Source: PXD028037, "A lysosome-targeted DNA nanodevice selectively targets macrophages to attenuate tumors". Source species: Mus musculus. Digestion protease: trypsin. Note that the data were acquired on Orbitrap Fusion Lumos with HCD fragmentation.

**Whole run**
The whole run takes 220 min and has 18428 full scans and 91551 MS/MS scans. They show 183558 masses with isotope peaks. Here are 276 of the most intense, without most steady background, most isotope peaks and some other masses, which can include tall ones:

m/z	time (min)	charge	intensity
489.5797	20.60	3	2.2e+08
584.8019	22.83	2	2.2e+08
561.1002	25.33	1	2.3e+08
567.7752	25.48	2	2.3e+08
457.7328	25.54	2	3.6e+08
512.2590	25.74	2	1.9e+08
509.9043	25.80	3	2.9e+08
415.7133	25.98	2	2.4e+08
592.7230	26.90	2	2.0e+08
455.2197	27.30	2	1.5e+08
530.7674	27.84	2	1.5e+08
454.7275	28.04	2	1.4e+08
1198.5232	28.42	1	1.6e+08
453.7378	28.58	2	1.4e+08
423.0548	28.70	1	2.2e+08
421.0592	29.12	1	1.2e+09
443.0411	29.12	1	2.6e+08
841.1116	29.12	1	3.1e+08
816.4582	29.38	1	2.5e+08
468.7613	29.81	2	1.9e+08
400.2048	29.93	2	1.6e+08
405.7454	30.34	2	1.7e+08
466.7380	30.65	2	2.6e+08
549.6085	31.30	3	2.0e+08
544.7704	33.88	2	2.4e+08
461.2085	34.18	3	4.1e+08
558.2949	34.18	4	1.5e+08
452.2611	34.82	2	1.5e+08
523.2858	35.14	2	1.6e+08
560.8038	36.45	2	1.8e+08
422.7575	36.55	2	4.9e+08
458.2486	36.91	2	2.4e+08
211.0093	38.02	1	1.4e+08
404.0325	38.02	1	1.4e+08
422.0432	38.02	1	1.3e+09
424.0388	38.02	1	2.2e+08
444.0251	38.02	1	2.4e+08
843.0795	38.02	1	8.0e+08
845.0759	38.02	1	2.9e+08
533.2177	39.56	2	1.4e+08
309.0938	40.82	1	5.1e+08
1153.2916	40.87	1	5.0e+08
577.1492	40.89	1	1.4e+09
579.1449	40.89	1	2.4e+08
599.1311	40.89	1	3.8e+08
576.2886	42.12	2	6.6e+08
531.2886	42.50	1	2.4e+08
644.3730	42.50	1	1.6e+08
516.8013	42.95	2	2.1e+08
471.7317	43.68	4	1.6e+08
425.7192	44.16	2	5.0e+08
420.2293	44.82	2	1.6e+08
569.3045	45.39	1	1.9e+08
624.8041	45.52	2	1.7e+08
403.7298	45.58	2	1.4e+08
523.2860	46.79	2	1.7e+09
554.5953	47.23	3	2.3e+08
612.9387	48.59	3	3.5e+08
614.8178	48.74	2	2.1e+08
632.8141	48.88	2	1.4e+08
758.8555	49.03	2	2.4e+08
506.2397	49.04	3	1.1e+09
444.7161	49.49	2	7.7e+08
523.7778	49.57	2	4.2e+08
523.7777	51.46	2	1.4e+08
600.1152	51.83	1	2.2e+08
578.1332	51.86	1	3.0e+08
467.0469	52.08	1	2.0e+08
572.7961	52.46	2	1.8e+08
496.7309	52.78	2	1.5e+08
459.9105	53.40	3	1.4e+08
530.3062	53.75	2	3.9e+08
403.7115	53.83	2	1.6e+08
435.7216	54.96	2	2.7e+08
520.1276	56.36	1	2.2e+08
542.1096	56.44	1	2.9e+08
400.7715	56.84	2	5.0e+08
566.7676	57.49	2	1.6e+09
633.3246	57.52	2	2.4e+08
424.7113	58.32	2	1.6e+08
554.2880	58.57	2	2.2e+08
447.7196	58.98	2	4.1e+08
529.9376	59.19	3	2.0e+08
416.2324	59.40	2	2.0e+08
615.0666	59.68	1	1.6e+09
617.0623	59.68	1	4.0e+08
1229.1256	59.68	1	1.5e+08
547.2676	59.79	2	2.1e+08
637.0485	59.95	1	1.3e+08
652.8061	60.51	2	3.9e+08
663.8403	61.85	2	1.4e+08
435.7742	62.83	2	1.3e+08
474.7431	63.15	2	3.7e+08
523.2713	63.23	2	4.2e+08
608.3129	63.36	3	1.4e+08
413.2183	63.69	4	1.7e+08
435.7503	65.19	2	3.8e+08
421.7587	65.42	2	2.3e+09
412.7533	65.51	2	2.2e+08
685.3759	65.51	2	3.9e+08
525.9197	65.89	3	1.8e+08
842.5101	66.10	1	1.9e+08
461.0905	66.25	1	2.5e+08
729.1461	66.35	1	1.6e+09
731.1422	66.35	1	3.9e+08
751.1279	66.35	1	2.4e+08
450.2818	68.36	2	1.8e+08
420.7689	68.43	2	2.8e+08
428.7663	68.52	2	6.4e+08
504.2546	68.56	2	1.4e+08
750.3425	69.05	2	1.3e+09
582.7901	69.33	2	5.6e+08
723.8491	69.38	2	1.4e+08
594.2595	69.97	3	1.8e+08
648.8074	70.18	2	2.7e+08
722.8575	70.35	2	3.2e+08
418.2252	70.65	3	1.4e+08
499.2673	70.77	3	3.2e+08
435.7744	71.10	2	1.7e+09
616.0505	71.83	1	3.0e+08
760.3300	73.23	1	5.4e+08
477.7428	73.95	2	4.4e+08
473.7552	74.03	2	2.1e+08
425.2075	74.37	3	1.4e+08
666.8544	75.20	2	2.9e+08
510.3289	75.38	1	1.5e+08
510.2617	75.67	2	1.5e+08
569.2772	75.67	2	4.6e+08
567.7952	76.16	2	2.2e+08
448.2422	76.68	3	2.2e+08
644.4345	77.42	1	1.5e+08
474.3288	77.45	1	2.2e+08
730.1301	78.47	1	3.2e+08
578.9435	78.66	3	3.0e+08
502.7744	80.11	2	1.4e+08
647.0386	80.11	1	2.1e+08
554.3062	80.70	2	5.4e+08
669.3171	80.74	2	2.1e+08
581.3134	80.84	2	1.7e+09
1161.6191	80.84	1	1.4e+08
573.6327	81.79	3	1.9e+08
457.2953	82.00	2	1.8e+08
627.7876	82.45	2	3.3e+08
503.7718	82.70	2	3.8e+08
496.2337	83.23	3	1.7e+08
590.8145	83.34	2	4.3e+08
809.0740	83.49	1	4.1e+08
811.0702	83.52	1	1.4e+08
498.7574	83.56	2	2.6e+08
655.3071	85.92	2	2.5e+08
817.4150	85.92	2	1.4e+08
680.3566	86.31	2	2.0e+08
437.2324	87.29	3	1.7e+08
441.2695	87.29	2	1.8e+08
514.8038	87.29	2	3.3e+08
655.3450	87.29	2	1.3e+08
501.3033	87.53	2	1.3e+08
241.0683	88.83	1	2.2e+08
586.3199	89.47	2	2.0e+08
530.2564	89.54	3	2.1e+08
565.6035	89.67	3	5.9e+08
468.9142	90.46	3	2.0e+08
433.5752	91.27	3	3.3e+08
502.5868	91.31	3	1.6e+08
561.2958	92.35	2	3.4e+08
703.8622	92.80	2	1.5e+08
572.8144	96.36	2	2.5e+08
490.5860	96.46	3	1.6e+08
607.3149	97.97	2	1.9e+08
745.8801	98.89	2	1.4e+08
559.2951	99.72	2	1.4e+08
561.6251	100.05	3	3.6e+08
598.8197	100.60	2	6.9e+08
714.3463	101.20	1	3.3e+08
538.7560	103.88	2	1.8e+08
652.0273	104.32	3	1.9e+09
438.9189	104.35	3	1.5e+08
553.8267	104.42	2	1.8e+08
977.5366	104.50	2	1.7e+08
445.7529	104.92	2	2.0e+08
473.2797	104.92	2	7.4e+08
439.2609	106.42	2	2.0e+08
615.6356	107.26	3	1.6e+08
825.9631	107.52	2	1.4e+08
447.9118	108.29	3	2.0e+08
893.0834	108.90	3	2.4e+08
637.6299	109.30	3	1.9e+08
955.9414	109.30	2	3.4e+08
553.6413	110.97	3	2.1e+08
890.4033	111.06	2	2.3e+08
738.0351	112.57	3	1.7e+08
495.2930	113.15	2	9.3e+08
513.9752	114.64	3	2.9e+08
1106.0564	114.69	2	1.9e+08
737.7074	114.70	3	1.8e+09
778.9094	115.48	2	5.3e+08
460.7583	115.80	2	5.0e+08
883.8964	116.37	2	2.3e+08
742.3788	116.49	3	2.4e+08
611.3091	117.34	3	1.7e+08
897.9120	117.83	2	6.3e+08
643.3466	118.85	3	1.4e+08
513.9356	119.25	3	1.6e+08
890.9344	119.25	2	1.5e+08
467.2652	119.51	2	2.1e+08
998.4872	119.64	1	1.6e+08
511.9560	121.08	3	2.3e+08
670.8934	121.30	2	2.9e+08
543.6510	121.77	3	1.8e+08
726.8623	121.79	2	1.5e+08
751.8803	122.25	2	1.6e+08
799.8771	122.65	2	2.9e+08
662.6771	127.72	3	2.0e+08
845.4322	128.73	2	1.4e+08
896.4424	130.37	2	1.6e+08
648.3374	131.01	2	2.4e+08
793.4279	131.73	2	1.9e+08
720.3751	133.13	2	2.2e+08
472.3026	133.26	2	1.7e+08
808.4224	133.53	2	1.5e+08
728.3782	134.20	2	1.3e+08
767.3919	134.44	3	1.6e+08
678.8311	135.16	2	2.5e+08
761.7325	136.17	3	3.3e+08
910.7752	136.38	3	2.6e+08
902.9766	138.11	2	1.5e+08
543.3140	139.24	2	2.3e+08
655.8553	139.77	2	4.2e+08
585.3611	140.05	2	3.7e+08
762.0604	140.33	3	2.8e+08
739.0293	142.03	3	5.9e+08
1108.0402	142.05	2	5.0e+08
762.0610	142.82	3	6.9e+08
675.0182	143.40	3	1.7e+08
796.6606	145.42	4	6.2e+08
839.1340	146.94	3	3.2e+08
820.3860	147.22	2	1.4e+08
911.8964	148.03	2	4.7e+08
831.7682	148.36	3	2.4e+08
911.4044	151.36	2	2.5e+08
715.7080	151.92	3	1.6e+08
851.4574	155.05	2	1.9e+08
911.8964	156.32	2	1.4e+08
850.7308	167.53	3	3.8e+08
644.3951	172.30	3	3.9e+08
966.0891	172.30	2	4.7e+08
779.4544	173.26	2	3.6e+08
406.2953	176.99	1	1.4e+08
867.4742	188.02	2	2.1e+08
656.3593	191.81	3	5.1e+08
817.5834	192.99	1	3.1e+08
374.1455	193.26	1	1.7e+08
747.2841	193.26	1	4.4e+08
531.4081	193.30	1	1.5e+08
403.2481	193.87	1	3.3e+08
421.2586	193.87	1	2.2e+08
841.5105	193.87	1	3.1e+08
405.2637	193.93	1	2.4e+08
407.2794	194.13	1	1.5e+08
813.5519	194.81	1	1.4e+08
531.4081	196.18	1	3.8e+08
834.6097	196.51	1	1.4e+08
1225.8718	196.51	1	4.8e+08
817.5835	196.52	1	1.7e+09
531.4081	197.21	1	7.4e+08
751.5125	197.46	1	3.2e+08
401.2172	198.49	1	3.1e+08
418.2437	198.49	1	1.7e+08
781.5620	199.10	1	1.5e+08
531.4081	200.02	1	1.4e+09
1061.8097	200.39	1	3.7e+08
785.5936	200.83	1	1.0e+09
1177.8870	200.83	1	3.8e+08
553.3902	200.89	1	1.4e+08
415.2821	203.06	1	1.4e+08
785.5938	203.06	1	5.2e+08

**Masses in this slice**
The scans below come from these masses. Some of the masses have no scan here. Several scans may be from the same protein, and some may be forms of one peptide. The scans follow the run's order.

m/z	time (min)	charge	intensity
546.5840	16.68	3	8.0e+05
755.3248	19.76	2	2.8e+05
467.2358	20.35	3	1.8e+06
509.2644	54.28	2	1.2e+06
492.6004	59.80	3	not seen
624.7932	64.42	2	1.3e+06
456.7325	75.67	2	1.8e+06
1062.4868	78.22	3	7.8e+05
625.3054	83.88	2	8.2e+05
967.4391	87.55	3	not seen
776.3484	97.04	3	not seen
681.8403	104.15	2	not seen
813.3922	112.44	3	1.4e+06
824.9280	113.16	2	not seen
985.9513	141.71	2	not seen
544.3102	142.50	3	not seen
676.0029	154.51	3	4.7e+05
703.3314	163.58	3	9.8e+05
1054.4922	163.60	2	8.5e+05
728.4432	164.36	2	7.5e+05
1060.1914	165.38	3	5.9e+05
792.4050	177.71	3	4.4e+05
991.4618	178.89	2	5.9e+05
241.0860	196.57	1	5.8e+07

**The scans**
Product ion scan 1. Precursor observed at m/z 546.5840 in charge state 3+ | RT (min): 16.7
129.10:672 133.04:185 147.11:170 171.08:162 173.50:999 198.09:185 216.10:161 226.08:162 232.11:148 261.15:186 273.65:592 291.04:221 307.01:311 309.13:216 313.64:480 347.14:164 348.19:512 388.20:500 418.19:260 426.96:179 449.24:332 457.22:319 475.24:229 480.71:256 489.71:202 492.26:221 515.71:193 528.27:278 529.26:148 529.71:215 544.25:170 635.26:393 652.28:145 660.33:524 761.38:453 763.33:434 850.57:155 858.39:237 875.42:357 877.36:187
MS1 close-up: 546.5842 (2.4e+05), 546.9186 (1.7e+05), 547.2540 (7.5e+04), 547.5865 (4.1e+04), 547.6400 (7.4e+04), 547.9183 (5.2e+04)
Shortlist:
- KC[+57.0215]VSC[+57.0215]QNTNPTSNK [0.99]
Protein: E3 SUMO-protein ligase RanBP2 (Ranbp2, Q9ERU9)
Annotated peaks:
129.10 672 y1-H2O+
133.04 185 imm C(cam)
147.11 170 y1+
171.08 162 n/a
173.50 999 n/a
198.09 185 int. NT-H2O
216.10 161 int. NT
226.08 162 n/a
232.11 148 n/a
261.15 186 y2+
273.65 592 y5++
291.04 221 n/a
307.01 311 n/a
309.13 216 b5-H2O++
313.64 480 n/a
347.14 164 int. C[+57.0215]VS
348.19 512 y3+
388.20 500 b3+
418.19 260 n/a
426.96 179 n/a
449.24 332 y4+
457.22 319 b4-H2O+
475.24 229 b4+
480.71 256 b8-H2O++
489.71 202 b8++
492.26 221 n/a
515.71 193 n/a
528.27 278 y5-H2O+
529.26 148 y5-NH3+
529.71 215 n/a
544.25 170 n/a
635.26 393 b5+
652.28 145 n/a
660.33 524 y6+
761.38 453 y7+
763.33 434 b6+
850.57 155 n/a
858.39 237 y8-NH3+
875.42 357 y8+
877.36 187 b7+

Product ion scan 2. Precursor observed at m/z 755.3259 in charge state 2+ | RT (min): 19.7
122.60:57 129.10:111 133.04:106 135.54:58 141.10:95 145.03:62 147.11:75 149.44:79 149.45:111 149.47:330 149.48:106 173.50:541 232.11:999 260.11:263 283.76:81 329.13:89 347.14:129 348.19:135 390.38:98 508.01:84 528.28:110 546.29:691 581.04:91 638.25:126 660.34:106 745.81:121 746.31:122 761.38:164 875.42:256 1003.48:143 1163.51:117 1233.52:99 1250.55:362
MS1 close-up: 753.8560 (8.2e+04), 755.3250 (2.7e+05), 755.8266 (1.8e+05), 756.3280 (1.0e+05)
Compared with scan 1, this peptide measures about 128.09 Da lighter. Shared peaks include scan 1's y1+, y3+, y6+, y7+ and y8+. Shifted by that mass: that scan's b3+ to 260.11 (b2+ here).
Shortlist:
- C[+57.0215]VSC[+57.0215]QNTNPTSNK [0.99]
Protein: E3 SUMO-protein ligase RanBP2 (Ranbp2, Q9ERU9)
Annotated peaks:
122.60 57 n/a
129.10 111 y1-H2O+
133.04 106 a1+
135.54 58 n/a
141.10 95 n/a
145.03 62 n/a
147.11 75 y1+
149.44 79 n/a
149.45 111 n/a
149.47 330 n/a
149.48 106 n/a
173.50 541 n/a
232.11 999 a2+
260.11 263 b2+
283.76 81 n/a
329.13 89 b3-H2O+
347.14 129 b3+
348.19 135 y3+
390.38 98 n/a
508.01 84 n/a
528.28 110 y5-H2O+
546.29 691 y5+
581.04 91 n/a
638.25 126 n/a
660.34 106 y6+
745.81 121 n/a
746.31 122 n/a
761.38 164 y7+
875.42 256 y8+
1003.48 143 y9+
1163.51 117 y10+
1233.52 99 y11-NH3+
1250.55 362 y11+

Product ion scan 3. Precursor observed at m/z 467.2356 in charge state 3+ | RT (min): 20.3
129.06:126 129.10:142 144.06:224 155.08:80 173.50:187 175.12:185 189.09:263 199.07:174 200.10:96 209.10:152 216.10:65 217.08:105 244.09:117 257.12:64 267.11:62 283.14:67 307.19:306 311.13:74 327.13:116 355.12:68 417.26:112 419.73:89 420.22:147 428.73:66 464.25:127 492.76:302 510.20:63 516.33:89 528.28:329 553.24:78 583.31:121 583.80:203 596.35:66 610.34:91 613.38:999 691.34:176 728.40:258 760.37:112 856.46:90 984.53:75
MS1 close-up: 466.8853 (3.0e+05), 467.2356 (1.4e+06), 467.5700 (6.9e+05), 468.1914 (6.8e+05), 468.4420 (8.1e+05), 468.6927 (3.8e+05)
Shortlist:
- DTQAGAQDPVNKR [0.99]
Protein: DENN domain-containing protein 4C (Dennd4c, A6H8H2)
Annotated peaks:
129.06 126 int. AG
129.10 142 n/a
144.06 224 n/a
155.08 80 n/a
173.50 187 n/a
175.12 185 y1+
189.09 263 a2+
199.07 174 b2-H2O+
200.10 96 int. QA
209.10 152 n/a
216.10 65 int. QD-CO
217.08 105 b2+
244.09 117 int. QD
257.12 64 int. QAG
267.11 62 n/a
283.14 67 n/a
307.19 306 y5++
311.13 74 n/a
327.13 116 b3-H2O+
355.12 68 n/a
417.26 112 y3+
419.73 89 y7-H2O++
420.22 147 y7-NH3++
428.73 66 y7++
464.25 127 y8++
492.76 302 y9++
510.20 63 n/a
516.33 89 y4+
528.28 329 y10++
553.24 78 n/a
583.31 121 y11-H2O++
583.80 203 y11-NH3++
596.35 66 y5-NH3+
610.34 91 n/a
613.38 999 y5+
691.34 176 n/a
728.40 258 y6+
760.37 112 n/a
856.46 90 y7+
984.53 75 y9+

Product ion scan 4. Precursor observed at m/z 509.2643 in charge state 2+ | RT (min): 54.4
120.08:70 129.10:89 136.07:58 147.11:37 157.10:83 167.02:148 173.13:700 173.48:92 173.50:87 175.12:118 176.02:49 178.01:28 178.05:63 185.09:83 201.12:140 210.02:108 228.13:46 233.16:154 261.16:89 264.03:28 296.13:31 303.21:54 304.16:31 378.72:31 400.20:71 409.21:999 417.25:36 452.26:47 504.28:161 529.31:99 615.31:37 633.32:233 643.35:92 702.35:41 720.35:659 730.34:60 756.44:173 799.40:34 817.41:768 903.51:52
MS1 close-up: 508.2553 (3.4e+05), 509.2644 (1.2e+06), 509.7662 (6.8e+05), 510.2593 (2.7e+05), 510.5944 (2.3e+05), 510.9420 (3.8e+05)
Shortlist:
- SLPSESLER [0.99]
Protein: DENN domain-containing protein 4C (Dennd4c, A6H8H2)
Annotated peaks:
120.08 70 n/a
129.10 89 n/a
136.07 58 n/a
147.11 37 n/a
157.10 83 int. PS-CO
167.02 148 n/a
173.13 700 a2+
173.48 92 n/a
173.50 87 n/a
175.12 118 y1+
176.02 49 n/a
178.01 28 n/a
178.05 63 n/a
185.09 83 int. PS
201.12 140 b2+
210.02 108 n/a
228.13 46 n/a
233.16 154 n/a
261.16 89 n/a
264.03 28 n/a
296.13 31 n/a
303.21 54 n/a
304.16 31 y2+
378.72 31 n/a
400.20 71 y7-H2O++
409.21 999 y7++
417.25 36 y3+
452.26 47 n/a
504.28 161 y4+
529.31 99 n/a
615.31 37 y5-H2O+
633.32 233 y5+
643.35 92 n/a
702.35 41 y6-H2O+
720.35 659 y6+
730.34 60 n/a
756.44 173 n/a
799.40 34 y7-H2O+
817.41 768 y7+
903.51 52 n/a

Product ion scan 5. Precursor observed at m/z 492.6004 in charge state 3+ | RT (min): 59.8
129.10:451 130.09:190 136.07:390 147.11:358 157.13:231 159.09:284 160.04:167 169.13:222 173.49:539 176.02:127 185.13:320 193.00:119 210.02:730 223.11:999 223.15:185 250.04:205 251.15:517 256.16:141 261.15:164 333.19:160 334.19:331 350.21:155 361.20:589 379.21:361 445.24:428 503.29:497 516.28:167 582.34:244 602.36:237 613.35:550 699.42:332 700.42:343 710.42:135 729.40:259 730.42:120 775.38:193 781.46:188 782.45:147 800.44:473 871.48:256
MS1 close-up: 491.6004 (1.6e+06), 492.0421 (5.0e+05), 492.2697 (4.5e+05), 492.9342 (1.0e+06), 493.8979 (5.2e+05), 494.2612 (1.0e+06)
Shortlist:
- SYLRPITEAPSNK [0.99]
Protein: DENN domain-containing protein 4C (Dennd4c, A6H8H2)
Annotated peaks:
129.10 451 y1-H2O+
130.09 190 y1-NH3+
136.07 390 imm Y
147.11 358 y1+
157.13 231 n/a
159.09 284 n/a
160.04 167 n/a
169.13 222 n/a
173.49 539 n/a
176.02 127 n/a
185.13 320 n/a
193.00 119 n/a
210.02 730 n/a
223.11 999 a2+
223.15 185 n/a
250.04 205 n/a
251.15 517 n/a
256.16 141 n/a
261.15 164 y2+
333.19 160 n/a
334.19 331 n/a
350.21 155 n/a
361.20 589 n/a
379.21 361 n/a
445.24 428 y4+
503.29 497 n/a
516.28 167 y5+
582.34 244 n/a
602.36 237 n/a
613.35 550 y11++
699.42 332 n/a
700.42 343 n/a
710.42 135 n/a
729.40 259 n/a
730.42 120 b6+
775.38 193 n/a
781.46 188 n/a
782.45 147 n/a
800.44 473 n/a
871.48 256 n/a

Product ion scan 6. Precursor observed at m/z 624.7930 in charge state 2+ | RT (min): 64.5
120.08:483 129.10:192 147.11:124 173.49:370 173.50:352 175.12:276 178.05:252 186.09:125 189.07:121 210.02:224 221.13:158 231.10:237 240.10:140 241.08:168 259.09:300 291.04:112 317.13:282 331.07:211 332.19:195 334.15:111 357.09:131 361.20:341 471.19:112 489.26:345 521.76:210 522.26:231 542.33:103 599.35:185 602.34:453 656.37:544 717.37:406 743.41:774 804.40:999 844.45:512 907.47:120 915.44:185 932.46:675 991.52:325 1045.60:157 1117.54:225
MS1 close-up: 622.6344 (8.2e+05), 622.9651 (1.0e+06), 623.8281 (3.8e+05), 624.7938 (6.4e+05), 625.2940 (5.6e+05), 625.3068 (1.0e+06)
Shortlist:
- MGQQSDIQWR [0.99]
Protein: E3 SUMO-protein ligase RanBP2 (Ranbp2, Q9ERU9)
Annotated peaks:
120.08 483 n/a
129.10 192 n/a
147.11 124 n/a
173.49 370 n/a
173.50 352 n/a
175.12 276 y1+
178.05 252 n/a
186.09 125 int. GQ
189.07 121 b2+
210.02 224 n/a
221.13 158 n/a
231.10 237 n/a
240.10 140 n/a
241.08 168 n/a
259.09 300 n/a
291.04 112 n/a
317.13 282 b3+
331.07 211 n/a
332.19 195 n/a
334.15 111 n/a
357.09 131 n/a
361.20 341 y2+
471.19 112 n/a
489.26 345 y3+
521.76 210 y8-H2O++
522.26 231 y8-H2O++ 13C
542.33 103 n/a
599.35 185 n/a
602.34 453 y4+
656.37 544 n/a
717.37 406 y5+
743.41 774 n/a
804.40 999 y6+
844.45 512 n/a
907.47 120 n/a
915.44 185 y7-NH3+
932.46 675 y7+
991.52 325 n/a
1045.60 157 n/a
1117.54 225 y9+

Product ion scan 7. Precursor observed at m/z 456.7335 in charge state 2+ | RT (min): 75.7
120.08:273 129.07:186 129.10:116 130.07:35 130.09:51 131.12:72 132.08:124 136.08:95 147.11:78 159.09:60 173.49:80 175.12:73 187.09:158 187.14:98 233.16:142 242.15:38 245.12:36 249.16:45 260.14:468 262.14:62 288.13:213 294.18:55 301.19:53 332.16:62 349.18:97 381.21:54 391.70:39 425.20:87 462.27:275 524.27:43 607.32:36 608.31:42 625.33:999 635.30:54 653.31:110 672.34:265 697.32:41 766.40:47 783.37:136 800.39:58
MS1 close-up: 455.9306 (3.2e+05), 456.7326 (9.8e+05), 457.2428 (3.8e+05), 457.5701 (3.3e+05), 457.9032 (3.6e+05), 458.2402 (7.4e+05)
Shortlist:
- TWYLSSR [0.98]
Protein: V-type immunoglobulin domain-containing suppressor of T-cell activation (Vsir, Q9D659)
Annotated peaks:
120.08 273 n/a
129.07 186 n/a
129.10 116 n/a
130.07 35 n/a
130.09 51 n/a
131.12 72 n/a
132.08 124 n/a
136.08 95 imm Y
147.11 78 n/a
159.09 60 imm W
173.49 80 n/a
175.12 73 y1+
187.09 158 n/a
187.14 98 n/a
233.16 142 n/a
242.15 38 n/a
245.12 36 y2-NH3+
249.16 45 n/a
260.14 468 a2+
262.14 62 n/a
288.13 213 b2+
294.18 55 n/a
301.19 53 n/a
332.16 62 y3-NH3+
349.18 97 y3+
381.21 54 n/a
391.70 39 n/a
425.20 87 n/a
462.27 275 y4+
524.27 43 n/a
607.32 36 y5-H2O+
608.31 42 y5-NH3+
625.33 999 y5+
635.30 54 n/a
653.31 110 n/a
672.34 265 n/a
697.32 41 n/a
766.40 47 n/a
783.37 136 n/a
800.39 58 n/a

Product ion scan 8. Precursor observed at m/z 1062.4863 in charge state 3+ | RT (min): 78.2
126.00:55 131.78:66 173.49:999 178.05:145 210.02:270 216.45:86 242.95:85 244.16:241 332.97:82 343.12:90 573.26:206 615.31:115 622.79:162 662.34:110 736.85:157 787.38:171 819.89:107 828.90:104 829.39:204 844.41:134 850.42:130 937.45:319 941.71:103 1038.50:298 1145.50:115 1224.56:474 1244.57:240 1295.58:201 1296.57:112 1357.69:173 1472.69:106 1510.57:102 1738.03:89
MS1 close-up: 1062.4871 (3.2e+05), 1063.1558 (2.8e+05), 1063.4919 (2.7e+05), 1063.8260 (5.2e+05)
Shortlist:
- ERTDLTQGDEVIDTTSEAGETSSTSETTPK [0.90]
Protein: E3 SUMO-protein ligase RanBP2 (Ranbp2, Q9ERU9)
Annotated peaks:
126.00 55 n/a
131.78 66 n/a
173.49 999 n/a
178.05 145 n/a
210.02 270 n/a
216.45 86 n/a
242.95 85 n/a
244.16 241 y2+
332.97 82 n/a
343.12 90 n/a
573.26 206 b10++
615.31 115 b5+
622.79 162 b11++
662.34 110 y6+
736.85 157 b13++
787.38 171 b14++
819.89 107 n/a
828.90 104 b15-H2O++
829.39 204 b15-NH3++
844.41 134 b7+
850.42 130 y8+
937.45 319 y9+
941.71 103 n/a
1038.50 298 y10+
1145.50 115 b10+
1224.56 474 y12+
1244.57 240 b11+
1295.58 201 y13+
1296.57 112 n/a
1357.69 173 n/a
1472.69 106 b13+
1510.57 102 n/a
1738.03 89 n/a

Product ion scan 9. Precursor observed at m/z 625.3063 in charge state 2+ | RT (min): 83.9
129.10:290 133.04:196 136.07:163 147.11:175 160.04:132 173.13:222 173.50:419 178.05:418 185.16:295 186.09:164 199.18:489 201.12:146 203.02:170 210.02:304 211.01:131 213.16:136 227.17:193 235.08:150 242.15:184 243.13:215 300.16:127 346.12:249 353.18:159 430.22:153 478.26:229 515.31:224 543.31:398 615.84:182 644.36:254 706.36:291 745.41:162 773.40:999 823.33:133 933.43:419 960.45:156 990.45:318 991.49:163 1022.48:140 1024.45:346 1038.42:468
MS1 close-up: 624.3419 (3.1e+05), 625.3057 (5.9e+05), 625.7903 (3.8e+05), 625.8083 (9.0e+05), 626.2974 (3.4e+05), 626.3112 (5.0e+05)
Shortlist:
- RIC[+57.0215]ITEC[+57.0215]GQL [0.99]
Protein: E3 SUMO-protein ligase RanBP2 (Ranbp2, Q9ERU9)
Annotated peaks:
129.10 290 n/a
133.04 196 imm C(cam)
136.07 163 n/a
147.11 175 n/a
160.04 132 n/a
173.13 222 n/a
173.50 419 n/a
178.05 418 n/a
185.16 295 n/a
186.09 164 n/a
199.18 489 n/a
201.12 146 n/a
203.02 170 n/a
210.02 304 n/a
211.01 131 n/a
213.16 136 n/a
227.17 193 n/a
235.08 150 n/a
242.15 184 y2-H2O+
243.13 215 y2-NH3+
300.16 127 y3-NH3+
346.12 249 int. C[+57.0215]GQ
353.18 159 n/a
430.22 153 b3+
478.26 229 n/a
515.31 224 a4+
543.31 398 b4+
615.84 182 n/a
644.36 254 b5+
706.36 291 n/a
745.41 162 a6+
773.40 999 b6+
823.33 133 n/a
933.43 419 b7+
960.45 156 n/a
990.45 318 b8+
991.49 163 n/a
1022.48 140 n/a
1024.45 346 n/a
1038.42 468 n/a

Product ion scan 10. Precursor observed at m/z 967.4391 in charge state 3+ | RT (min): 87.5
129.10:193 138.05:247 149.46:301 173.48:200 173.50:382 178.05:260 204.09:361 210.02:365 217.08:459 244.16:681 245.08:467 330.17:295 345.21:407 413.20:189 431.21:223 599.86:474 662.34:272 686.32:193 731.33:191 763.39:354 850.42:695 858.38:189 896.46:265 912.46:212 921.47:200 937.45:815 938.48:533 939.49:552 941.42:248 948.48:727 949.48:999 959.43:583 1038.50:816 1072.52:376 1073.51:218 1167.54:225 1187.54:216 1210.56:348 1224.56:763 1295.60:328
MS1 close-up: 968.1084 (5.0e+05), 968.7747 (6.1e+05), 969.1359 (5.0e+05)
Relative to scan 8, this peptide measures about 285.14 Da lighter. The peaks in common include that scan's y2+, y6+, y8+, y9+, y10+, y12+ and y13+. Moved by the same mass: that scan's b5+ to 330.17 (b3+ here), b11+ to 959.43 (b9+ here), b13+ to 1187.54 (b11+ here).
Shortlist:
- TDLTQGDEVIDTTSEAGETSSTSETTPK [0.99]
Protein: E3 SUMO-protein ligase RanBP2 (Ranbp2, Q9ERU9)
Annotated peaks:
129.10 193 y1-H2O+
138.05 247 n/a
149.46 301 n/a
173.48 200 n/a
173.50 382 n/a
178.05 260 n/a
204.09 361 n/a
210.02 365 n/a
217.08 459 b2+
244.16 681 y2+
245.08 467 int. DE
330.17 295 b3+
345.21 407 y3+
413.20 189 b4-H2O+
431.21 223 b4+
599.86 474 n/a
662.34 272 y6+
686.32 193 n/a
731.33 191 b7+
763.39 354 y7+
850.42 695 y8+
858.38 189 n/a
896.46 265 n/a
912.46 212 n/a
921.47 200 n/a
937.45 815 y9+
938.48 533 n/a
939.49 552 n/a
941.42 248 b9-H2O+
948.48 727 n/a
949.48 999 n/a
959.43 583 b9+
1038.50 816 y10+
1072.52 376 b10+
1073.51 218 n/a
1167.54 225 y11+
1187.54 216 b11+
1210.56 348 n/a
1224.56 763 y12+
1295.60 328 y13+

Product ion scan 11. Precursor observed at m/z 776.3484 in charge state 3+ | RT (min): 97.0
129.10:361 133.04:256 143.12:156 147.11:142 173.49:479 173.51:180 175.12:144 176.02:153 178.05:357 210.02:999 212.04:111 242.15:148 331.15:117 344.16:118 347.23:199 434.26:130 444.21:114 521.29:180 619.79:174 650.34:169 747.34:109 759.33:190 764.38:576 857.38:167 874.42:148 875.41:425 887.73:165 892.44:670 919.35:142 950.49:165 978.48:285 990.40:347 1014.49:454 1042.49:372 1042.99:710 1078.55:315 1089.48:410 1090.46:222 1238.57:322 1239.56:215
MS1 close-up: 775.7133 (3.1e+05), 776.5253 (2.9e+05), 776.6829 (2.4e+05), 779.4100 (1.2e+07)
Shortlist:
- KEGEWEC[+57.0215]AVC[+57.0215]SVQNESSSLK [0.99]
Protein: E3 SUMO-protein ligase RanBP2 (Ranbp2, Q9ERU9)
Annotated peaks:
129.10 361 y1-H2O+
133.04 256 imm C(cam)
143.12 156 n/a
147.11 142 y1+
173.49 479 n/a
173.51 180 n/a
175.12 144 n/a
176.02 153 n/a
178.05 357 n/a
210.02 999 n/a
212.04 111 n/a
242.15 148 n/a
331.15 117 int. C[+57.0215]AV
344.16 118 n/a
347.23 199 y3+
434.26 130 y4+
444.21 114 b4+
521.29 180 y5+
619.79 174 y11++
650.34 169 y6+
747.34 109 n/a
759.33 190 b6+
764.38 576 y7+
857.38 167 n/a
874.42 148 y8-H2O+
875.41 425 y8-NH3+
887.73 165 n/a
892.44 670 y8+
919.35 142 b7+
950.49 165 n/a
978.48 285 n/a
990.40 347 b8+
1014.49 454 n/a
1042.49 372 n/a
1042.99 710 n/a
1078.55 315 y10+
1089.48 410 b9+
1090.46 222 n/a
1238.57 322 y11+
1239.56 215 n/a

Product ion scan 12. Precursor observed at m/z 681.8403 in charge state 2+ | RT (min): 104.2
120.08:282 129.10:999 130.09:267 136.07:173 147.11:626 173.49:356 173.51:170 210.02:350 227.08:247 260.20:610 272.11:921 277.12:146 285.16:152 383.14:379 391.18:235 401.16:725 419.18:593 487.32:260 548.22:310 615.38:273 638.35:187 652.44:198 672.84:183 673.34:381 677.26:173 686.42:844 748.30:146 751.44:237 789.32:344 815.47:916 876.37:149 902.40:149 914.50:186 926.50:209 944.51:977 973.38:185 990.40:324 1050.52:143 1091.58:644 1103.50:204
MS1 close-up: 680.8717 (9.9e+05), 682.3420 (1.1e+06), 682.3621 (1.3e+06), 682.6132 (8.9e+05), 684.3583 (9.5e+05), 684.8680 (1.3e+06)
Shortlist:
- C[+39.9949]KFEEAQNILK [0.75]
Protein: E3 SUMO-protein ligase RanBP2 (Ranbp2, Q9ERU9), if the peptide is right
Annotated peaks:
120.08 282 imm F
129.10 999 y1-H2O+
130.09 267 y1-NH3+
136.07 173 n/a
147.11 626 y1+
173.49 356 n/a
173.51 170 n/a
210.02 350 n/a
227.08 247 n/a
260.20 610 y2+
272.11 921 b2+
277.12 146 int. FE
285.16 152 n/a
383.14 379 n/a
391.18 235 a3+
401.16 725 b3-H2O+
419.18 593 b3+
487.32 260 y4+
548.22 310 b4+
615.38 273 y5+
638.35 187 n/a
652.44 198 n/a
672.84 183 precursor-H2O++
673.34 381 precursor-NH3++
677.26 173 b5+
686.42 844 y6+
748.30 146 b6+
751.44 237 n/a
789.32 344 n/a
815.47 916 y7+
876.37 149 b7+
902.40 149 n/a
914.50 186 n/a
926.50 209 y8-H2O+
944.51 977 y8+
973.38 185 b8-NH3+
990.40 324 b8+
1050.52 143 n/a
1091.58 644 y9+
1103.50 204 b9+

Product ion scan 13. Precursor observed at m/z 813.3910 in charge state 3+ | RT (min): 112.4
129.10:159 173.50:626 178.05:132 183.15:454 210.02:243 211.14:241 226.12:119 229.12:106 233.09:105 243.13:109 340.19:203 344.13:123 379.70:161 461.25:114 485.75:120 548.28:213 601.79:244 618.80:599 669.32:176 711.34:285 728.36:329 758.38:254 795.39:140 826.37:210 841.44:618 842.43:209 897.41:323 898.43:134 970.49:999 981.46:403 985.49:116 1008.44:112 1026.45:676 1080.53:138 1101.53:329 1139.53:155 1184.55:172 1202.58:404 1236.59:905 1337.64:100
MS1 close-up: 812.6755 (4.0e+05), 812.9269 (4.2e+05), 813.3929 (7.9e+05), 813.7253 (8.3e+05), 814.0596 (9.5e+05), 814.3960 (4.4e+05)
Shortlist:
- KPQESSAIEMTPIEADYSWQK [0.99]
Protein: DENN domain-containing protein 4C (Dennd4c, A6H8H2)
Annotated peaks:
129.10 159 y1-H2O+
173.50 626 n/a
178.05 132 n/a
183.15 454 int. PI-CO
210.02 243 n/a
211.14 241 int. PI
226.12 119 int. PQ
229.12 106 n/a
233.09 105 int. MT
243.13 109 n/a
340.19 203 int. PIE
344.13 123 n/a
379.70 161 n/a
461.25 114 y3+
485.75 120 b9++
548.28 213 y4+
601.79 244 b11++
618.80 599 y10++
669.32 176 y11++
711.34 285 y5+
728.36 329 b7+
758.38 254 n/a
795.39 140 n/a
826.37 210 y6+
841.44 618 b8+
842.43 209 n/a
897.41 323 y7+
898.43 134 n/a
970.49 999 b9+
981.46 403 n/a
985.49 116 n/a
1008.44 112 y8-H2O+
1026.45 676 y8+
1080.53 138 n/a
1101.53 329 b10+
1139.53 155 y9+
1184.55 172 b11-H2O+
1202.58 404 b11+
1236.59 905 y10+
1337.64 100 y11+

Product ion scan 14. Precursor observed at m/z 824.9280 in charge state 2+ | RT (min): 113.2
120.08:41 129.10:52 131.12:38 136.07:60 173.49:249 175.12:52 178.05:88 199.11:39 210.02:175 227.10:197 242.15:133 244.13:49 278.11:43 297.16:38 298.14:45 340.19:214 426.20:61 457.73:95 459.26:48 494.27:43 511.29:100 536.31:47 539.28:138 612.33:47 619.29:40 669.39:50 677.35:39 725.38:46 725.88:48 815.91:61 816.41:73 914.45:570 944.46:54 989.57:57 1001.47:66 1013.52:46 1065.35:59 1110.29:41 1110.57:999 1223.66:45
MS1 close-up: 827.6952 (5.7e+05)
Shortlist:
- GAAPELPVPTGGPMAGAR [0.90]
Protein: V-type proton ATPase subunit B, brain isoform (Atp6v1b2, P62814)
Annotated peaks:
120.08 41 n/a
129.10 52 n/a
131.12 38 n/a
136.07 60 n/a
173.49 249 n/a
175.12 52 y1+
178.05 88 n/a
199.11 39 int. PT
210.02 175 n/a
227.10 197 int. PE
242.15 133 n/a
244.13 49 n/a
278.11 43 n/a
297.16 38 b4+
298.14 45 int. APE
340.19 214 int. PEL
426.20 61 b5+
457.73 95 y10++
459.26 48 n/a
494.27 43 n/a
511.29 100 a6+
536.31 47 int. PELPV
539.28 138 b6+
612.33 47 y13++
619.29 40 n/a
669.39 50 n/a
677.35 39 n/a
725.38 46 y15++
725.88 48 y15++ 13C
815.91 61 precursor-H2O++
816.41 73 precursor-NH3++
914.45 570 y10+
944.46 54 n/a
989.57 57 n/a
1001.47 66 n/a
1013.52 46 y11+
1065.35 59 n/a
1110.29 41 n/a
1110.57 999 y12+
1223.66 45 y13+

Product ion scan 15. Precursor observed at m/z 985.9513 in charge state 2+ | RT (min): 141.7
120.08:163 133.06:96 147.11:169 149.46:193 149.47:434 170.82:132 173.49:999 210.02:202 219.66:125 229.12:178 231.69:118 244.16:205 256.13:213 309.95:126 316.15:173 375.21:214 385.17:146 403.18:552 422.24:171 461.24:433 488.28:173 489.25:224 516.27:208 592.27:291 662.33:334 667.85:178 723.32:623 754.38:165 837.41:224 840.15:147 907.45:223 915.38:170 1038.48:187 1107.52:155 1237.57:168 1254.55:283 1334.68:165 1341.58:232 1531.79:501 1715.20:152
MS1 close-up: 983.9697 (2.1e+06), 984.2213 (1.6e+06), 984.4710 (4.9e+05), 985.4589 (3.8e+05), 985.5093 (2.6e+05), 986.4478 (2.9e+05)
Shortlist:
- SSLDLNSSEMAIMMGADAK [0.99]
Protein: DENN domain-containing protein 4C (Dennd4c, A6H8H2)
Annotated peaks:
120.08 163 n/a
133.06 96 n/a
147.11 169 y1+
149.46 193 n/a
149.47 434 n/a
170.82 132 n/a
173.49 999 n/a
210.02 202 n/a
219.66 125 n/a
229.12 178 n/a
231.69 118 n/a
244.16 205 n/a
256.13 213 n/a
309.95 126 n/a
316.15 173 y3-NH3+
375.21 214 n/a
385.17 146 b4-H2O+
403.18 552 b4+
422.24 171 n/a
461.24 433 y5+
488.28 173 n/a
489.25 224 n/a
516.27 208 b5+
592.27 291 y6+
662.33 334 n/a
667.85 178 n/a
723.32 623 y7+
754.38 165 n/a
837.41 224 n/a
840.15 147 n/a
907.45 223 y9+
915.38 170 n/a
1038.48 187 y10+
1107.52 155 n/a
1237.57 168 n/a
1254.55 283 y12+
1334.68 165 n/a
1341.58 232 y13+
1531.79 501 n/a
1715.20 152 n/a

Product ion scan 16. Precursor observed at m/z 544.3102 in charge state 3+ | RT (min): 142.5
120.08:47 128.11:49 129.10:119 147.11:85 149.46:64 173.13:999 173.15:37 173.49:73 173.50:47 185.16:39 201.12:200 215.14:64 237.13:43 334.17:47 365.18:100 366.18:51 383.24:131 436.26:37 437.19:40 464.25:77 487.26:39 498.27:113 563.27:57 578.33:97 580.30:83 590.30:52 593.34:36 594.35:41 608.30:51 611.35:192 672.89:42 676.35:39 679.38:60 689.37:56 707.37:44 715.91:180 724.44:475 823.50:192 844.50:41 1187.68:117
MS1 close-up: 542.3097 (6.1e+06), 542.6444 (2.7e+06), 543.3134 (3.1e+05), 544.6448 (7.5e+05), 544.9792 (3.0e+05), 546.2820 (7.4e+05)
Shortlist:
- TVSGVN[-17.0265]GPLVILDHVK [0.70]
Protein: V-type proton ATPase subunit B, brain isoform (Atp6v1b2, P62814), if the peptide is right
Annotated peaks:
120.08 47 n/a
128.11 49 n/a
129.10 119 y1-H2O+
147.11 85 y1+
149.46 64 n/a
173.13 999 a2+
173.15 37 n/a
173.49 73 n/a
173.50 47 n/a
185.16 39 n/a
201.12 200 b2+
215.14 64 n/a
237.13 43 int. HV
334.17 47 n/a
365.18 100 int. N[-17.0265]GPL
366.18 51 int. LDH
383.24 131 y3+
436.26 37 n/a
437.19 40 n/a
464.25 77 n/a
487.26 39 n/a
498.27 113 y4+
563.27 57 n/a
578.33 97 n/a
580.30 83 n/a
590.30 52 n/a
593.34 36 y5-H2O+
594.35 41 y11++
608.30 51 n/a
611.35 192 y5+
672.89 42 n/a
676.35 39 n/a
679.38 60 n/a
689.37 56 n/a
707.37 44 n/a
715.91 180 y14++
724.44 475 y6+
823.50 192 y7+
844.50 41 n/a
1187.68 117 y11+

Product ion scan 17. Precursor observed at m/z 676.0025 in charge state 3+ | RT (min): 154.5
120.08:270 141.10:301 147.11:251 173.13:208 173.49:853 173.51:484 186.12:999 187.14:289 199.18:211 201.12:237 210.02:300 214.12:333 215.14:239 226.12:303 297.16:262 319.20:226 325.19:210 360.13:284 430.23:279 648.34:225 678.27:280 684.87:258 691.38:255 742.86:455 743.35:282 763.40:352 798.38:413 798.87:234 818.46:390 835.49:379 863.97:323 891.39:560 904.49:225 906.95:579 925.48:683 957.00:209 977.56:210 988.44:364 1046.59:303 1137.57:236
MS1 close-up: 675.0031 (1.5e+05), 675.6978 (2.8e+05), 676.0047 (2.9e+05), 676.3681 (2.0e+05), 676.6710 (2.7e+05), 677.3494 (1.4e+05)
Shortlist: none found

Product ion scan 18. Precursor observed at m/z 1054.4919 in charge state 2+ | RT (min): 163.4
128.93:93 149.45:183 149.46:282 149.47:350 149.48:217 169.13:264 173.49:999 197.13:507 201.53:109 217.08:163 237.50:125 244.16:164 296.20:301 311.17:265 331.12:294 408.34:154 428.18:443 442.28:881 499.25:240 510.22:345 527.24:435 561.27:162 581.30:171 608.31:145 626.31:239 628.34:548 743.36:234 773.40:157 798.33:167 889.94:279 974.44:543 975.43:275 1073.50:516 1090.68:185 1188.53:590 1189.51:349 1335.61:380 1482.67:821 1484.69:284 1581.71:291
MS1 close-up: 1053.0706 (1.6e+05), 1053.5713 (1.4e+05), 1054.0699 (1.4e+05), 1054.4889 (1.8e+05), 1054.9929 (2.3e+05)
Shortlist:
- DTNPVVFFDVC[+57.0215]ADGEPLGR [0.99]
Protein: E3 SUMO-protein ligase RanBP2 (Ranbp2, Q9ERU9)
Annotated peaks:
128.93 93 n/a
149.45 183 n/a
149.46 282 n/a
149.47 350 n/a
149.48 217 n/a
169.13 264 int. PV-CO
173.49 999 n/a
197.13 507 int. PV
201.53 109 n/a
217.08 163 b2+
237.50 125 n/a
244.16 164 n/a
296.20 301 int. PVV
311.17 265 int. NPV
331.12 294 b3+
408.34 154 n/a
428.18 443 b4+
442.28 881 y4+
499.25 240 a5+
510.22 345 b5-NH3+
527.24 435 b5+
561.27 162 n/a
581.30 171 n/a
608.31 145 n/a
626.31 239 b6+
628.34 548 y6+
743.36 234 y7+
773.40 157 n/a
798.33 167 n/a
889.94 279 n/a
974.44 543 y9+
975.43 275 n/a
1073.50 516 y10+
1090.68 185 n/a
1188.53 590 y11+
1189.51 349 n/a
1335.61 380 y12+
1482.67 821 y13+
1484.69 284 n/a
1581.71 291 n/a

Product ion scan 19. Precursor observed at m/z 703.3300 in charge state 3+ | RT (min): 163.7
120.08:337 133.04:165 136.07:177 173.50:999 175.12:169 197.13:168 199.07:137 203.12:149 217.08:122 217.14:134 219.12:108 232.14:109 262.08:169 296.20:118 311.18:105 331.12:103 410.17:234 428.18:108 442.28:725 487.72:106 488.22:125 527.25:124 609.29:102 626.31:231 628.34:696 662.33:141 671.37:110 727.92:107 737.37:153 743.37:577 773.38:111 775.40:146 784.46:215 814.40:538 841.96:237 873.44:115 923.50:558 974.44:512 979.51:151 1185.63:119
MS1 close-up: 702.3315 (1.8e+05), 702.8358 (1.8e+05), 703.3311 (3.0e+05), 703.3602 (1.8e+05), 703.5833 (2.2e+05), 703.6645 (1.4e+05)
Same neutral mass as scan 18, in a different charge state and at about the same time. The peaks in common include scan 18's b3+, b4+, b5+, b6+, y4+, y6+, y7+ and y9+.
Shortlist:
- DTNPVVFFDVC[+57.0215]ADGEPLGR [0.99]
Protein: E3 SUMO-protein ligase RanBP2 (Ranbp2, Q9ERU9)
Annotated peaks:
120.08 337 imm F
133.04 165 imm C(cam)
136.07 177 n/a
173.50 999 n/a
175.12 169 y1+
197.13 168 int. PV
199.07 137 b2-H2O+
203.12 149 n/a
217.08 122 b2+
217.14 134 n/a
219.12 108 n/a
232.14 109 y2+
262.08 169 n/a
296.20 118 int. PVV
311.18 105 n/a
331.12 103 b3+
410.17 234 b4-H2O+
428.18 108 b4+
442.28 725 y4+
487.72 106 y9++
488.22 125 n/a
527.25 124 b5+
609.29 102 b6-NH3+
626.31 231 b6+
628.34 696 y6+
662.33 141 n/a
671.37 110 n/a
727.92 107 n/a
737.37 153 n/a
743.37 577 y7+
773.38 111 b7+
775.40 146 n/a
784.46 215 n/a
814.40 538 y8+
841.96 237 n/a
873.44 115 n/a
923.50 558 n/a
974.44 512 y9+
979.51 151 n/a
1185.63 119 n/a

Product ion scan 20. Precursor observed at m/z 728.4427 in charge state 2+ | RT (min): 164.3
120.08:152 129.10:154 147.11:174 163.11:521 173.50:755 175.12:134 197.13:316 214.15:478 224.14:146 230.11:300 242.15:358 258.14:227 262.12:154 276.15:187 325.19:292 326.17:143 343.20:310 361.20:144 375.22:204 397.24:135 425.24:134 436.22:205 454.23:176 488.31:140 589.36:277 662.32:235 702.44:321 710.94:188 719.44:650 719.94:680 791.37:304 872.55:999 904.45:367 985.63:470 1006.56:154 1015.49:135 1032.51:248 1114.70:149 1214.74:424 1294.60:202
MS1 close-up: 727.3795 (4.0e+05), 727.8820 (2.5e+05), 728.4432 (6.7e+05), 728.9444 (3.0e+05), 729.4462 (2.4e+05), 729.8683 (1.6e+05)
Shortlist:
- QLTQLGLLTLVEK [0.99]
Protein: DENN domain-containing protein 4C (Dennd4c, A6H8H2)
Annotated peaks:
120.08 152 n/a
129.10 154 y1-H2O+
147.11 174 y1+
163.11 521 n/a
173.50 755 n/a
175.12 134 n/a
197.13 316 n/a
214.15 478 a2+
224.14 146 b2-H2O+
230.11 300 int. TQ
242.15 358 b2+
258.14 227 y2-H2O+
262.12 154 n/a
276.15 187 y2+
325.19 292 b3-H2O+
326.17 143 b3-NH3+
343.20 310 b3+
361.20 144 n/a
375.22 204 y3+
397.24 135 n/a
425.24 134 n/a
436.22 205 n/a
454.23 176 b4-NH3+
488.31 140 y4+
589.36 277 y5+
662.32 235 n/a
702.44 321 y6+
710.94 188 n/a
719.44 650 precursor-H2O++
719.94 680 precursor-NH3++
791.37 304 n/a
872.55 999 y8+
904.45 367 n/a
985.63 470 y9+
1006.56 154 n/a
1015.49 135 n/a
1032.51 248 n/a
1114.70 149 n/a
1214.74 424 y11+
1294.60 202 n/a

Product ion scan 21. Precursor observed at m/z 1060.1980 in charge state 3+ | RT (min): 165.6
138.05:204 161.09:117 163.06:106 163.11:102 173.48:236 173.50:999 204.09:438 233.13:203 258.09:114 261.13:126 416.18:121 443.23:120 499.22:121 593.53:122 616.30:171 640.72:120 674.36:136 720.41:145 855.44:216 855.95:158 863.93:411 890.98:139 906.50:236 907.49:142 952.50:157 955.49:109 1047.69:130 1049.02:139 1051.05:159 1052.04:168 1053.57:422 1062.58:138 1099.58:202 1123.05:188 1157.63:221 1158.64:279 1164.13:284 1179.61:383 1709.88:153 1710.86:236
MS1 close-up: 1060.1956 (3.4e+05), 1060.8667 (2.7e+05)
Shortlist:
- TSTGSTSTVLFSTQAPVEDAVFSEVTNFKK [0.60]
Protein: DENN domain-containing protein 4C (Dennd4c, A6H8H2), if the peptide is right
Annotated peaks:
138.05 204 n/a
161.09 117 a2+
163.06 106 n/a
163.11 102 n/a
173.48 236 n/a
173.50 999 n/a
204.09 438 n/a
233.13 203 n/a
258.09 114 n/a
261.13 126 n/a
416.18 121 b5-H2O+
443.23 120 n/a
499.22 121 n/a
593.53 122 n/a
616.30 171 n/a
640.72 120 n/a
674.36 136 n/a
720.41 145 n/a
855.44 216 y15++
855.95 158 n/a
863.93 411 n/a
890.98 139 y16++
906.50 236 n/a
907.49 142 n/a
952.50 157 y8+
955.49 109 n/a
1047.69 130 n/a
1049.02 139 y19++
1051.05 159 n/a
1052.04 168 n/a
1053.57 422 n/a
1062.58 138 n/a
1099.58 202 y9+
1123.05 188 n/a
1157.63 221 n/a
1158.64 279 n/a
1164.13 284 n/a
1179.61 383 n/a
1709.88 153 y15+
1710.86 236 n/a

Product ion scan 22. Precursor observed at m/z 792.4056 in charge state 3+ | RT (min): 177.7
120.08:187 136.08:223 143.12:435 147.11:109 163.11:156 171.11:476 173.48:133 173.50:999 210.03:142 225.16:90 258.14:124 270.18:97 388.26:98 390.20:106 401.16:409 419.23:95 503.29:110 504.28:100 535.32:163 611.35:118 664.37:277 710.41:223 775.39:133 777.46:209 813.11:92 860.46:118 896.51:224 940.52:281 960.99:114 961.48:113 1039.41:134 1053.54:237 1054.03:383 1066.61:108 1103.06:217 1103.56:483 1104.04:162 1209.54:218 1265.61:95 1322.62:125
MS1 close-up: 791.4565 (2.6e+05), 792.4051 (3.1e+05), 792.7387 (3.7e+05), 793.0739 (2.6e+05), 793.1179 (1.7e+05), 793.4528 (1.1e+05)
Shortlist:
- AVVGEEALTSDDLLYLEFLQK plus a sodium ion in place of a proton (+21.982 Da), site not determined [0.90]
Protein: V-type proton ATPase subunit B, brain isoform (Atp6v1b2, P62814)
Annotated peaks:
120.08 187 imm F
136.08 223 imm Y
143.12 435 a2+
147.11 109 y1+
163.11 156 n/a
171.11 476 b2+
173.48 133 n/a
173.50 999 n/a
210.03 142 n/a
225.16 90 n/a
258.14 124 y2-NH3+
270.18 97 b3+
388.26 98 y3+
390.20 106 int. LEF
401.16 409 n/a
419.23 95 n/a
503.29 110 int. LEFL
504.28 100 n/a
535.32 163 y4+
611.35 118 n/a
664.37 277 y5+
710.41 223 n/a
775.39 133 n/a
777.46 209 y6+
813.11 92 n/a
860.46 118 n/a
896.51 224 n/a
940.52 281 y7+
960.99 114 n/a
961.48 113 n/a
1039.41 134 n/a
1053.54 237 n/a
1054.03 383 n/a
1066.61 108 n/a
1103.06 217 y19++
1103.56 483 y19++ 13C
1104.04 162 n/a
1209.54 218 b12+
1265.61 95 n/a
1322.62 125 b13+

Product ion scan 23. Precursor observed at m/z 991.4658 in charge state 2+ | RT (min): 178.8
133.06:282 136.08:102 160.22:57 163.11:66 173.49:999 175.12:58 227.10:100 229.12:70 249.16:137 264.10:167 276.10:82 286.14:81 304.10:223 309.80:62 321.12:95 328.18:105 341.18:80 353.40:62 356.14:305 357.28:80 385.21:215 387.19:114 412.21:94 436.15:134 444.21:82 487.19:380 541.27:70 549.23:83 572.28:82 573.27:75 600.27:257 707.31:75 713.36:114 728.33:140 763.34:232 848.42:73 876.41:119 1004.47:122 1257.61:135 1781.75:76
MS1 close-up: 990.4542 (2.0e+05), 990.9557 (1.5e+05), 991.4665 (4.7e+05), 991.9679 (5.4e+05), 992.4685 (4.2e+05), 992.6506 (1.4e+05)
Shortlist:
- IYPEEMIQTGISAIDGMN [0.99]
Protein: V-type proton ATPase subunit B, brain isoform (Atp6v1b2, P62814)
Annotated peaks:
133.06 282 y1+
136.08 102 imm Y
160.22 57 n/a
163.11 66 n/a
173.49 999 n/a
175.12 58 n/a
227.10 100 n/a
229.12 70 n/a
249.16 137 a2+
264.10 167 y2+
276.10 82 n/a
286.14 81 int. IDG
304.10 223 y3-NH3+
309.80 62 n/a
321.12 95 y3+
328.18 105 n/a
341.18 80 n/a
353.40 62 n/a
356.14 305 int. PEE
357.28 80 n/a
385.21 215 n/a
387.19 114 int. SAID
412.21 94 n/a
436.15 134 y4+
444.21 82 n/a
487.19 380 int. PEEM
541.27 70 n/a
549.23 83 y5+
572.28 82 n/a
573.27 75 n/a
600.27 257 n/a
707.31 75 y7+
713.36 114 n/a
728.33 140 int. PEEMIQ
763.34 232 b6+
848.42 73 a7+
876.41 119 b7+
1004.47 122 b8+
1257.61 135 b11-H2O+
1781.75 76 n/a

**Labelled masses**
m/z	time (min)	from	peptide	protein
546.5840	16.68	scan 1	KC[+57.0215]VSC[+57.0215]QNTNPTSNK	Ranbp2
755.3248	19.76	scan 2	C[+57.0215]VSC[+57.0215]QNTNPTSNK	Ranbp2
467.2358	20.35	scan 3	DTQAGAQDPVNKR	Dennd4c
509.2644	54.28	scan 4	SLPSESLER	Dennd4c
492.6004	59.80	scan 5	SYLRPITEAPSNK	Dennd4c
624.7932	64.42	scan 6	MGQQSDIQWR	Ranbp2
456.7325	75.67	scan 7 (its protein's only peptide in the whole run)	TWYLSSR	Vsir (rests on one peptide)
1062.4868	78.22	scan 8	ERTDLTQGDEVIDTTSEAGETSSTSETTPK	Ranbp2
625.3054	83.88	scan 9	RIC[+57.0215]ITEC[+57.0215]GQL	Ranbp2
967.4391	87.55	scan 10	TDLTQGDEVIDTTSEAGETSSTSETTPK	Ranbp2
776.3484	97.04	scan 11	KEGEWEC[+57.0215]AVC[+57.0215]SVQNESSSLK	Ranbp2
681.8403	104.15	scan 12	C[+39.9949]KFEEAQNILK (uncertain)	Ranbp2, if the peptide is right
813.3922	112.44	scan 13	KPQESSAIEMTPIEADYSWQK	Dennd4c
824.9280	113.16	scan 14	GAAPELPVPTGGPMAGAR	Atp6v1b2
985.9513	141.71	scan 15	SSLDLNSSEMAIMMGADAK	Dennd4c
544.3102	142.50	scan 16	TVSGVN[-17.0265]GPLVILDHVK (uncertain)	Atp6v1b2, if the peptide is right
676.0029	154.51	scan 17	unassigned	-
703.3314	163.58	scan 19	DTNPVVFFDVC[+57.0215]ADGEPLGR	Ranbp2
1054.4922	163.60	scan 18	DTNPVVFFDVC[+57.0215]ADGEPLGR	Ranbp2
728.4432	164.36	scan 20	QLTQLGLLTLVEK	Dennd4c
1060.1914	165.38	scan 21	TSTGSTSTVLFSTQAPVEDAVFSEVTNFKK (uncertain)	Dennd4c, if the peptide is right
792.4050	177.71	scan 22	AVVGEEALTSDDLLYLEFLQK plus a sodium ion in place of a proton (+21.982 Da), site not determined	Atp6v1b2
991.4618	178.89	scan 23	IYPEEMIQTGISAIDGMN	Atp6v1b2
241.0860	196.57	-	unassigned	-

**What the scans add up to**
- Scans 1, 2, 6, 8, 9, 10, 11, 18 and 19: 8 peptides of E3 SUMO-protein ligase RanBP2 (Ranbp2, Q9ERU9). These scans cover residues 301-310, 1365-1378, 1617-1636, 2315-2344, 2890-2908 and 3044-3053 of its 3053 residues. Scan 12 may belong here too.
- Scans 3, 4, 5, 13, 15 and 20: 6 peptides of DENN domain-containing protein 4C (Dennd4c, A6H8H2). These scans cover residues 287-299, 532-552, 578-590, 1057-1075, 1167-1179 and 1874-1882 of its 1906 residues. Scan 21 may belong here too.
- Scans 14, 22 and 23: 3 peptides of V-type proton ATPase subunit B, brain isoform (Atp6v1b2, P62814). These scans cover residues 12-29, 164-181 and 437-457 of its 511 residues. Scan 16 may belong here too.